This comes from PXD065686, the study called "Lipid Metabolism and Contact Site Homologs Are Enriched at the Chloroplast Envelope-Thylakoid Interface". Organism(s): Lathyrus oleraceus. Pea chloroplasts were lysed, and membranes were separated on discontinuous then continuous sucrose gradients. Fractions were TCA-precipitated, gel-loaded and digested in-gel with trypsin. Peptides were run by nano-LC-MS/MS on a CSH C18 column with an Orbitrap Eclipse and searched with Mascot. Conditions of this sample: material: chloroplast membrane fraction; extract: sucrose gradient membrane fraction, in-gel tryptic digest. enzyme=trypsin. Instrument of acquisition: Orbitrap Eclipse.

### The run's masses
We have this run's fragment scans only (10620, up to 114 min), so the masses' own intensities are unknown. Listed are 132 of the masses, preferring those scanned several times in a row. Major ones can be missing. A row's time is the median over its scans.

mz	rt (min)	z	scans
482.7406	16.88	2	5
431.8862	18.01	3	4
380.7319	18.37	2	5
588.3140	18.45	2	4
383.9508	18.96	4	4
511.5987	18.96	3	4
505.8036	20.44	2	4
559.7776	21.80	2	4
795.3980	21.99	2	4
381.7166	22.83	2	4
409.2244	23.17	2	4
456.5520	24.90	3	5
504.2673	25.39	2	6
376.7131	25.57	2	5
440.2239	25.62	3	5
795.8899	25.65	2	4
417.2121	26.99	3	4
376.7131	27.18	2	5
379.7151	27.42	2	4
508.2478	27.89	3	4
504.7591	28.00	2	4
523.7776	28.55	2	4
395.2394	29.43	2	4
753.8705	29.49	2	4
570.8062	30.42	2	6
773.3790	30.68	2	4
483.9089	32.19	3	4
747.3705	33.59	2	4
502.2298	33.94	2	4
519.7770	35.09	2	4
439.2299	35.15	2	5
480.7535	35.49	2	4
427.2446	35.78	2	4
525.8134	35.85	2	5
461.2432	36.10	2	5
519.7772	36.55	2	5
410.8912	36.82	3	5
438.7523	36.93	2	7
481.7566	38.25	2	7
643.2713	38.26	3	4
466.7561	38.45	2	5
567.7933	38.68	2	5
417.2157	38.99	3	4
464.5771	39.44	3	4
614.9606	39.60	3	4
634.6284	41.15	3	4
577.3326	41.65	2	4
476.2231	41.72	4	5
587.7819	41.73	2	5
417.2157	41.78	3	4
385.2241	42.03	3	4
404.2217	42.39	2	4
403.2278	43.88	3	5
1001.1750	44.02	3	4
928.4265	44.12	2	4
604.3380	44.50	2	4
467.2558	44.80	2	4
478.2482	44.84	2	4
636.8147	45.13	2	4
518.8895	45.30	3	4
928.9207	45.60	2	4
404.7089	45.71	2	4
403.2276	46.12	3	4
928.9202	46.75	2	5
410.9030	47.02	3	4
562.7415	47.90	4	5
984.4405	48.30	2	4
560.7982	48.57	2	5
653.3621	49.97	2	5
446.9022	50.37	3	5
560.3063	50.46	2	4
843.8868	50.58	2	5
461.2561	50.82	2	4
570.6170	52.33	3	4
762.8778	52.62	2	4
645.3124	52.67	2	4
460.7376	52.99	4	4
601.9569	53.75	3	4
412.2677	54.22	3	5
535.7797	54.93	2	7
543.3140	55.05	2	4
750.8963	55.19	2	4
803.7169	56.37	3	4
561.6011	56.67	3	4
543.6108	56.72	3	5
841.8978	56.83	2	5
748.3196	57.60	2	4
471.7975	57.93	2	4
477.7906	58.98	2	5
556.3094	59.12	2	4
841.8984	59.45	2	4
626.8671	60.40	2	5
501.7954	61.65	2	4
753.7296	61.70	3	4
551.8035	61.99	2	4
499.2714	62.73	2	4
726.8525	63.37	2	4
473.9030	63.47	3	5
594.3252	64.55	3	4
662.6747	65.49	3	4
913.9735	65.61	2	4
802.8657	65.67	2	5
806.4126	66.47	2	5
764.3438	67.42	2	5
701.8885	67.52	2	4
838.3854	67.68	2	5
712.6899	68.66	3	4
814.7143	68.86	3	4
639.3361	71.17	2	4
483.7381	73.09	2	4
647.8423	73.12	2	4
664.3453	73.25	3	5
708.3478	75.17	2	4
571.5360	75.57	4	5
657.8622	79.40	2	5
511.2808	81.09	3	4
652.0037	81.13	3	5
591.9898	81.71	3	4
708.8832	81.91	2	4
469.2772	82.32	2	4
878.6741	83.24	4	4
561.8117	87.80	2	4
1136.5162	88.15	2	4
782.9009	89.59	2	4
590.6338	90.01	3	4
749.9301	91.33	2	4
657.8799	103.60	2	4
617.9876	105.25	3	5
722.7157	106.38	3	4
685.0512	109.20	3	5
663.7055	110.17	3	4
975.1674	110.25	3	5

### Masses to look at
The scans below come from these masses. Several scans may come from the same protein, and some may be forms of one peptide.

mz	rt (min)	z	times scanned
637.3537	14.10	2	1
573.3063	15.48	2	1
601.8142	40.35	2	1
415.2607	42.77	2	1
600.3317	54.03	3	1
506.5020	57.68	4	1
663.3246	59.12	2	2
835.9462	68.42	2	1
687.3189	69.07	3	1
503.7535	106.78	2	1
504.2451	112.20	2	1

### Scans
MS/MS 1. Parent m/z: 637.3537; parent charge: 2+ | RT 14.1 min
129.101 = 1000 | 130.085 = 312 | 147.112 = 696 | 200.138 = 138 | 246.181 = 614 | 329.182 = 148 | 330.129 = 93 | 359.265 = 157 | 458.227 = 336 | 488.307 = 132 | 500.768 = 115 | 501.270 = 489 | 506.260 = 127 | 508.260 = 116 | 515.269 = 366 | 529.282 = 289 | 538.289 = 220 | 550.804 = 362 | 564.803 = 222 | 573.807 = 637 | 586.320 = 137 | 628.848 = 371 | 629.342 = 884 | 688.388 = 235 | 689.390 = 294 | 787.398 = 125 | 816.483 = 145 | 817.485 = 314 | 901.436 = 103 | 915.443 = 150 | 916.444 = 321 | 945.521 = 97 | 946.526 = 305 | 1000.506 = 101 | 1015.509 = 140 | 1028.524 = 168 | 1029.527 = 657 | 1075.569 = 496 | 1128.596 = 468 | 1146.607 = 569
Top hit: KAEEKAEEIVK
Probability: 0.99
Peak labels: y1-H2O+ at 129.101 | y1-NH3+ at 130.085 | y1+ at 147.112 | b2+ at 200.138 | y2+ at 246.181 | b3+ at 329.182 | int. AEE at 330.129 | y3+ at 359.265 | b4+ at 458.227 | y4+ at 488.307 | b5+ at 586.320 | y6+ at 688.388 | y7+ at 816.483 | b8+ at 915.443 | y8+ at 945.521 | b9+ at 1028.524

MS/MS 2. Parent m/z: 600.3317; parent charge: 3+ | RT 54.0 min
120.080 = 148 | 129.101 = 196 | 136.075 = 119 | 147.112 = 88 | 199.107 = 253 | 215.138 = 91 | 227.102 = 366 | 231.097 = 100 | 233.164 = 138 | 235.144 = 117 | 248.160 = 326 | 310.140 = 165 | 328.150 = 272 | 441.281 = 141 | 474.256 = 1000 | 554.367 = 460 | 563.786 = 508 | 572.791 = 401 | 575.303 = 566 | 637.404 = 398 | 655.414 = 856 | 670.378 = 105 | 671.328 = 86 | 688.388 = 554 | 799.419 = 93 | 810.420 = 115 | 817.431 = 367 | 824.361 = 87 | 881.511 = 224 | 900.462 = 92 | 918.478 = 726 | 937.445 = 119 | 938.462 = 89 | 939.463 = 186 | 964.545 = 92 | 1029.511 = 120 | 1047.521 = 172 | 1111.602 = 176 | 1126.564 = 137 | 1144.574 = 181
Top hit: KQLALTPETELTPETK
Probability: 0.99
Peak labels: b2-H2O++ at 120.080 | y1-H2O+ at 129.101 | y1+ at 147.112 | int. TP at 199.107 | int. LT at 215.138 | int. PE at 227.102 | int. ET at 231.097 | y2+ at 248.160 | int. TPE-H2O at 310.140 | int. TPE at 328.150 | b4+ at 441.281 | y4+ at 474.256 | b5+ at 554.367 | y10-H2O++ at 563.786 | y10++ at 572.791 | y5+ at 575.303 | b6-H2O+ at 637.404 | b6+ at 655.414 | y6-H2O+ at 670.378 | int. PETELT at 671.328 | y6+ at 688.388 | y7-H2O+ at 799.419 | y7+ at 817.431 | b8+ at 881.511 | y8-H2O+ at 900.462 | y8+ at 918.478 | b9-H2O+ at 964.545 | y9-H2O+ at 1029.511 | y9+ at 1047.521 | b10+ at 1111.602 | y10-H2O+ at 1126.564 | y10+ at 1144.574

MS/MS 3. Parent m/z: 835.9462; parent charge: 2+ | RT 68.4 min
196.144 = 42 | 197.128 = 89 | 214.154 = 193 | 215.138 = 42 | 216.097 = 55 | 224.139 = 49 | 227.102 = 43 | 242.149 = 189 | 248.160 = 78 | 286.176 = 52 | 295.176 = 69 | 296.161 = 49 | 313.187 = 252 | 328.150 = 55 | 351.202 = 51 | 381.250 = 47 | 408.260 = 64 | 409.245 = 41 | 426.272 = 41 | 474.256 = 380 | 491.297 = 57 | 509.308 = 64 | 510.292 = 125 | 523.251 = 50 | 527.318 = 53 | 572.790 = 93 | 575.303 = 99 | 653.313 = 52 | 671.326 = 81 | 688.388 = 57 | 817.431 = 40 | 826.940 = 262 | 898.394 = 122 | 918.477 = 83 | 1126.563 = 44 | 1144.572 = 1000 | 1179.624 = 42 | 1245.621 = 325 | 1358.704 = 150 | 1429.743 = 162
Compared with scan 2, the neutral mass is about 128.10 Da lighter. Recurring here: that scan's y2+, y4+, y5+, y6+, y7+, y8+, y10+ and y10++. Moved by the same mass: scan 2's b4+ to 313.187 (b3+ here), b5+ to 426.272 (b4+ here), b6+ to 527.318 (b5+ here).
Top hit: QLALTPETELTPETK
Probability: 0.99
Peak labels: int. LT-H2O at 197.128 | a2+ at 214.154 | int. LT at 215.138 | b2-H2O+ at 224.139 | int. PE at 227.102 | b2+ at 242.149 | y2+ at 248.160 | int. ALT at 286.176 | b3-H2O+ at 295.176 | b3-NH3+ at 296.161 | b3+ at 313.187 | int. TPE at 328.150 | b4-H2O+ at 408.260 | b4-NH3+ at 409.245 | b4+ at 426.272 | y4+ at 474.256 | b5-H2O+ at 509.308 | b5-NH3+ at 510.292 | b5+ at 527.318 | y10++ at 572.790 | y5+ at 575.303 | int. PETELT at 671.326 | y6+ at 688.388 | y7+ at 817.431 | precursor-H2O++ at 826.940 | y8+ at 918.477 | y10-H2O+ at 1126.563 | y10+ at 1144.572 | b11-H2O+ at 1179.624 | y11+ at 1245.621 | y12+ at 1358.704 | y13+ at 1429.743

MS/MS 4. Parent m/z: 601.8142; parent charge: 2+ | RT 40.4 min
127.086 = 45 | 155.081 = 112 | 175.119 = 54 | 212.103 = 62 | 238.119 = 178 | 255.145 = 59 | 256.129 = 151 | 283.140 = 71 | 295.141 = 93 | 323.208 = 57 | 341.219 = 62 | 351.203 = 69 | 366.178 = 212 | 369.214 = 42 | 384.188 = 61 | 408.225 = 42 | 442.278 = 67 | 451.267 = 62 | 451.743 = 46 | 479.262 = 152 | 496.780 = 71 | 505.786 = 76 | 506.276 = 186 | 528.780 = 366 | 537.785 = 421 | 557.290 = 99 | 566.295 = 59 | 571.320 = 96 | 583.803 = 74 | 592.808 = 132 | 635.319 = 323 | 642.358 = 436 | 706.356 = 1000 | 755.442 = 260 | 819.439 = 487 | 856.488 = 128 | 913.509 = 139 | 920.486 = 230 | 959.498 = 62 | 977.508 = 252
Top hit: AGPGTIAEAM(+15.99)IR
Probability: 0.99
Peak labels: int. GP-CO at 127.086 | int. GP at 155.081 | y1+ at 175.119 | int. GPG at 212.103 | int. PGT-H2O at 238.119 | a4+ at 255.145 | int. PGT at 256.129 | b4+ at 283.140 | b5-H2O+ at 366.178 | int. PGTI at 369.214 | b5+ at 384.188 | y4-CH4SO+ at 442.278 | y8-H2O++ at 451.743 | b6-H2O+ at 479.262 | y10-CH4SO++ at 505.786 | y4+ at 506.276 | y10-H2O++ at 528.780 | y10++ at 537.785 | y11-H2O++ at 557.290 | y11++ at 566.295 | y5-CH4SO+ at 571.320 | precursor-H2O++ at 592.808 | y5+ at 635.319 | y6-CH4SO+ at 642.358 | y6+ at 706.356 | y7-CH4SO+ at 755.442 | y7+ at 819.439 | y8-CH4SO+ at 856.488 | y9-CH4SO+ at 913.509 | y8+ at 920.486 | y9-H2O+ at 959.498 | y9+ at 977.508

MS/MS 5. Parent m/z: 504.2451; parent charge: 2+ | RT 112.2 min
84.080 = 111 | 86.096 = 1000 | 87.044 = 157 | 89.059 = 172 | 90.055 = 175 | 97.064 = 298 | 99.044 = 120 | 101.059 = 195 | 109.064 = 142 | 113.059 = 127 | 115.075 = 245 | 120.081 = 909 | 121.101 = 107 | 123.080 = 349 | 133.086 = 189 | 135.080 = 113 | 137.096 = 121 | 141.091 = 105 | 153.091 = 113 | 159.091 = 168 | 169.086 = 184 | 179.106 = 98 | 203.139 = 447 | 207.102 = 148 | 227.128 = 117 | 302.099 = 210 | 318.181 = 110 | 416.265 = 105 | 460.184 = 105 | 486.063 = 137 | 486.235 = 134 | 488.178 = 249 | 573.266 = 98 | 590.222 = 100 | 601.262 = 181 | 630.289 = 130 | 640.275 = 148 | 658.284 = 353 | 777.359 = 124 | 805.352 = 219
Top hit: N(+0.98)GEWLGFLA
Probability: 0.98
Peak labels: L/I immonium at 86.096 | y1+ at 90.055 | F immonium at 120.081 | W immonium at 159.091 | y2+ at 203.139 | b3+ at 302.099 | int. LGF at 318.181 | a4+ at 460.184 | int. GEWL at 486.235 | b4+ at 488.178 | a5+ at 573.266 | b5+ at 601.262 | a6+ at 630.289 | b6-H2O+ at 640.275 | b6+ at 658.284 | a7+ at 777.359 | b7+ at 805.352

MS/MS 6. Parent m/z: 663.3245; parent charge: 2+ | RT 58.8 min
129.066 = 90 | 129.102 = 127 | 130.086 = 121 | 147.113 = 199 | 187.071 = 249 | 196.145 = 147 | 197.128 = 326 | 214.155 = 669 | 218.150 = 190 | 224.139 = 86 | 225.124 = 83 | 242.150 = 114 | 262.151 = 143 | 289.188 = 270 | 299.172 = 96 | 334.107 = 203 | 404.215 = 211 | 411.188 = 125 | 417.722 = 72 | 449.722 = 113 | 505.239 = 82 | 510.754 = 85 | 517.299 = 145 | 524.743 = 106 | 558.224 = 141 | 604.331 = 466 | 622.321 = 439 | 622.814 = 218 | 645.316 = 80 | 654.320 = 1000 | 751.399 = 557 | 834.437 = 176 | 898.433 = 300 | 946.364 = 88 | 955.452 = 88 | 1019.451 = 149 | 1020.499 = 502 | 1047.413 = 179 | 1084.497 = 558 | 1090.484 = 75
Top hit: QIGEM(+15.99)FSLDAAK
Probability: 0.99
Peak labels: y1-H2O+ at 129.102 | y1-NH3+ at 130.086 | y1+ at 147.113 | int. GE at 187.071 | a2+ at 214.155 | y2+ at 218.150 | b2-H2O+ at 224.139 | b2-NH3+ at 225.124 | b2+ at 242.150 | y3+ at 289.188 | b3+ at 299.172 | int. GEM(+15.99) at 334.107 | y4+ at 404.215 | b4-NH3+ at 411.188 | y8-CH4SO++ at 417.722 | y8++ at 449.722 | y9-H2O++ at 505.239 | y5+ at 517.299 | b5-NH3+ at 558.224 | y6+ at 604.331 | precursor-H2O++ at 654.320 | y7+ at 751.399 | y8-CH4SO+ at 834.437 | y8+ at 898.433 | b9-H2O+ at 1019.451 | y10-CH4SO+ at 1020.499 | y10+ at 1084.497 | b10-H2O+ at 1090.484

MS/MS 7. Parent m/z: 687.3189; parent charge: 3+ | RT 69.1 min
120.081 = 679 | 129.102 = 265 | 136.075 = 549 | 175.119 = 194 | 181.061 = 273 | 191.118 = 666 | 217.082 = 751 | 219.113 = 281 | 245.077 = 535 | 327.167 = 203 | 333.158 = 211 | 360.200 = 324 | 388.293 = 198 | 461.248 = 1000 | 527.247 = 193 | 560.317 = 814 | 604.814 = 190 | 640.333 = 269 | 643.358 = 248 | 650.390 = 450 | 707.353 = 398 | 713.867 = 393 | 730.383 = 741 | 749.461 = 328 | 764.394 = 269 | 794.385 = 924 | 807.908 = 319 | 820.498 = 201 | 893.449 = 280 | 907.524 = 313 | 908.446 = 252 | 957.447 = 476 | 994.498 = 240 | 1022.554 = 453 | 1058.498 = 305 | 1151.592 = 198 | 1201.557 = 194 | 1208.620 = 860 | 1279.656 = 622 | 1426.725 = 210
Top hit: DENSSTFAGEDSAVFDLKK
Probability: 0.99
Peak labels: F immonium at 120.081 | y1-H2O+ at 129.102 | int. FA-CO at 191.118 | a2+ at 217.082 | int. FA at 219.113 | b2+ at 245.077 | y3+ at 388.293 | y11++ at 604.814 | y12++ at 640.333 | y5+ at 650.390 | y13++ at 713.867 | y6+ at 749.461 | y14++ at 764.394 | y15++ at 807.908 | y7+ at 820.498 | y8+ at 907.524 | y17++ at 908.446 | y9+ at 1022.554 | y10+ at 1151.592 | y11+ at 1208.620 | y12+ at 1279.656 | y13+ at 1426.725

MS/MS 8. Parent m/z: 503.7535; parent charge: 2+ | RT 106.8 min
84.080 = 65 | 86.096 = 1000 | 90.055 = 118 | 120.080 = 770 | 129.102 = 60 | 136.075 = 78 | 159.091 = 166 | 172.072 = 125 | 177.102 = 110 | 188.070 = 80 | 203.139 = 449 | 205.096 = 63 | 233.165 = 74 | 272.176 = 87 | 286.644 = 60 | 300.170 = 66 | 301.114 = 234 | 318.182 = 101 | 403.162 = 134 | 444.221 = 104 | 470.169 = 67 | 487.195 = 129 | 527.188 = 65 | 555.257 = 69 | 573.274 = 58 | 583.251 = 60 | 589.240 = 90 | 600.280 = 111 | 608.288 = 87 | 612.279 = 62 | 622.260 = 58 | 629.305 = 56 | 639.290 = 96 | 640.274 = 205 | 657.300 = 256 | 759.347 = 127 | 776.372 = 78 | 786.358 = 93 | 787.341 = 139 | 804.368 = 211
Compared with scan 5, the neutral mass is about 0.98 Da lighter. Shared peaks include that scan's y1+ and y2+. Shifted by that mass: scan 5's b3+ to 301.114, b4+ to 487.195, b5+ to 600.280, b6+ to 657.300, b7+ to 804.368.
Top hit: NGEWLGFLA
Probability: 0.99
Peak labels: L/I immonium at 86.096 | y1+ at 90.055 | F immonium at 120.080 | W immonium at 159.091 | b2+ at 172.072 | int. GF-CO at 177.102 | y2+ at 203.139 | int. GF at 205.096 | int. WL-CO at 272.176 | int. WL at 300.170 | b3+ at 301.114 | int. LGF at 318.182 | b4-NH3+ at 470.169 | b4+ at 487.195 | b5-NH3+ at 583.251 | b5+ at 600.280 | a6+ at 629.305 | b6-H2O+ at 639.290 | b6-NH3+ at 640.274 | b6+ at 657.300 | a7+ at 776.372 | b7-H2O+ at 786.358 | b7-NH3+ at 787.341 | b7+ at 804.368

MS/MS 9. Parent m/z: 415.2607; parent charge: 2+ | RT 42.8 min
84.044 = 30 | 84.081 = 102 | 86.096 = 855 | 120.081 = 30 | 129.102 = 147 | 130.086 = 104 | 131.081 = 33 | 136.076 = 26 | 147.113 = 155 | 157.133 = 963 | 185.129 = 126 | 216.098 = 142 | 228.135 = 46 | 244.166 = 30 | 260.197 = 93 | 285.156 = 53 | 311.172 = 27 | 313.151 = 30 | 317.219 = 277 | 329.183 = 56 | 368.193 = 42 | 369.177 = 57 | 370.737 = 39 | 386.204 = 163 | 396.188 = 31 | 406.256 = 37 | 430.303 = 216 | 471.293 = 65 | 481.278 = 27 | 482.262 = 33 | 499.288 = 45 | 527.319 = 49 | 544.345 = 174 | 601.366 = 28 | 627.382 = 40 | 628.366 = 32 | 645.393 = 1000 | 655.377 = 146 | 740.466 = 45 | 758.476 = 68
Top hit: ALTNLGLK
Probability: 0.99
Peak labels: K-NH3 immonium at 84.081 | L/I immonium at 86.096 | y1-H2O+ at 129.102 | y1-NH3+ at 130.086 | y1+ at 147.113 | a2+ at 157.133 | b2+ at 185.129 | int. TN at 216.098 | int. NL at 228.135 | y2+ at 260.197 | int. NLG at 285.156 | int. LTN-H2O at 311.172 | y3+ at 317.219 | int. LTN at 329.183 | y7-H2O++ at 370.737 | int. TNLG at 386.204 | precursor-H2O++ at 406.256 | y4+ at 430.303 | y5-NH3+ at 527.319 | y5+ at 544.345 | y6-H2O+ at 627.382 | y6-NH3+ at 628.366 | y6+ at 645.393 | y7-H2O+ at 740.466 | y7+ at 758.476

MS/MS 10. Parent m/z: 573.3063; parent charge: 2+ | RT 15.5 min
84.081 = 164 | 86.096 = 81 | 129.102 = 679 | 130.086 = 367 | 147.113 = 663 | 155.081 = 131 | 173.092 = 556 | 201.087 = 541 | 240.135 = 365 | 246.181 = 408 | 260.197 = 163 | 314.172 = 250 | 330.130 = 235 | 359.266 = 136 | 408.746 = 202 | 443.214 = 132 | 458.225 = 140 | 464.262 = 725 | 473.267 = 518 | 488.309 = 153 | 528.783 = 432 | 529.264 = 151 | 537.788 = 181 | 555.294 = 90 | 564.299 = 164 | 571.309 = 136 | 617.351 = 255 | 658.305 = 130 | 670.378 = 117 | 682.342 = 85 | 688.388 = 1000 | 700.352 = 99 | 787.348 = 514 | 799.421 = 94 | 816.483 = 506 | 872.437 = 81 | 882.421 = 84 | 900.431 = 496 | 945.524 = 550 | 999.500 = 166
Against scan 1, this peptide measures about 128.09 Da lighter. Shared peaks include scan 1's y1+, y2+, y3+, y4+, y6+, y7+ and y8+. Moved by the same mass: that scan's b3+ to 201.087 (b2+ here), b4+ to 330.130 (b3+ here), b5+ to 458.225 (b4+ here), b8+ to 787.348 (b7+ here), b9+ to 900.431 (b8+ here).
Top hit: AEEKAEEIVK
Probability: 0.99
Peak labels: K-NH3 immonium at 84.081 | L/I immonium at 86.096 | y1-H2O+ at 129.102 | y1-NH3+ at 130.086 | y1+ at 147.113 | a2+ at 173.092 | b2+ at 201.087 | y2+ at 246.181 | b3+ at 330.130 | y3+ at 359.266 | y7++ at 408.746 | int. AEEI at 443.214 | b4+ at 458.225 | y8-H2O++ at 464.262 | y8++ at 473.267 | y4+ at 488.309 | y9-H2O++ at 528.783 | b5+ at 529.264 | y9++ at 537.788 | precursor-H2O++ at 564.299 | y5+ at 617.351 | b6+ at 658.305 | y6-H2O+ at 670.378 | y6+ at 688.388 | b7+ at 787.348 | y7+ at 816.483 | a8+ at 872.437 | b8-H2O+ at 882.421 | b8+ at 900.431 | y8+ at 945.524 | b9+ at 999.500

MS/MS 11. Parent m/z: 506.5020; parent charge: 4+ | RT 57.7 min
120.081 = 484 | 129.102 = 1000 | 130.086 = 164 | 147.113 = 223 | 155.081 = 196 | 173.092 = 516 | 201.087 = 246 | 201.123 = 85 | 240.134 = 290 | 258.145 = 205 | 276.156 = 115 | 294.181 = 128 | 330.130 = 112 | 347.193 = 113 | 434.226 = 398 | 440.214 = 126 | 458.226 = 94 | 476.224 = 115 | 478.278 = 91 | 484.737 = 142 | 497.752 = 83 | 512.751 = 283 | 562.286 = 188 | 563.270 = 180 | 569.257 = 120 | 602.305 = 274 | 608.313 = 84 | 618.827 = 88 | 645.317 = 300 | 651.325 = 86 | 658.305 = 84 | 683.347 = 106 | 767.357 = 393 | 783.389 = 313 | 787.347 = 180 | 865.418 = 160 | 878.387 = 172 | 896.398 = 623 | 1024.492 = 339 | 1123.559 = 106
Compared with scan 10, this peptide measures about 877.38 Da heavier. Recurring here: scan 10's b2+, b3+, b4+, b6+, b7+ and y1+. Moved by the same mass: scan 10's y2+ to 1123.559 (y10+ here).
Top hit: AEEKAEEIVKEGFESAEK
Probability: 0.99
Peak labels: F immonium at 120.081 | y1-H2O+ at 129.102 | y1-NH3+ at 130.086 | y1+ at 147.113 | a2+ at 173.092 | b2+ at 201.087 | y2-H2O+ at 258.145 | y2+ at 276.156 | b3+ at 330.130 | y3+ at 347.193 | y4+ at 434.226 | b4-H2O+ at 440.214 | b4+ at 458.226 | y9++ at 512.751 | y10++ at 562.286 | y5+ at 563.270 | y16+++ at 608.313 | y11++ at 618.827 | y17+++ at 651.325 | b6+ at 658.305 | y12++ at 683.347 | y7+ at 767.357 | y14++ at 783.389 | b7+ at 787.347 | b16-H2O++ at 865.418 | y8-H2O+ at 878.387 | y8+ at 896.398 | y9+ at 1024.492 | y10+ at 1123.559

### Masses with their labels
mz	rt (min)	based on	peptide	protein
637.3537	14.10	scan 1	KAEEKAEEIVK	Synechocystis YCF37 (A0A9D5BD31)
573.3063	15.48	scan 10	AEEKAEEIVK	Synechocystis YCF37 (A0A9D5BD31)
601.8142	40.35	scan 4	AGPGTIAEAM(+15.99)IR	monogalactosyldiacylglycerol synthase (A0A9D4W2X5)
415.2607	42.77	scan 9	ALTNLGLK	60S ribosomal protein L12 (A0A9D5BEX2)
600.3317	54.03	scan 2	KQLALTPETELTPETK	Acyl carrier protein (A0A9D4ZVC3)
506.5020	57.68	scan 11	AEEKAEEIVKEGFESAEK	Synechocystis YCF37 (A0A9D5BD31)
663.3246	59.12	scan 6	QIGEM(+15.99)FSLDAAK	Chloroplast protein import component Toc159 (Q9LKR1)
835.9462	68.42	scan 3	QLALTPETELTPETK	Acyl carrier protein (A0A9D4ZVC3)
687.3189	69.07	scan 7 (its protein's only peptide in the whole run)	DENSSTFAGEDSAVFDLKK	NnrU domain-containing protein (A0A9D4WRC2) (rests on one peptide)
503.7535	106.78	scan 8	NGEWLGFLA	Protein PROTON GRADIENT REGULATION 5 (A0A9D5A785)
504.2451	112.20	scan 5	N(+0.98)GEWLGFLA	Protein PROTON GRADIENT REGULATION 5 (A0A9D5A785)

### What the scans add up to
- Scans 1, 10 and 11: 3 peptides of Synechocystis YCF37 (KIW84_024807, A0A9D5BD31). These scans cover residues 79-97 of its 161 residues.
- Scans 2 and 3: 2 peptides of Acyl carrier protein (KIW84_071016, A0A9D4ZVC3). These scans cover residues 72-87 of its 141 residues.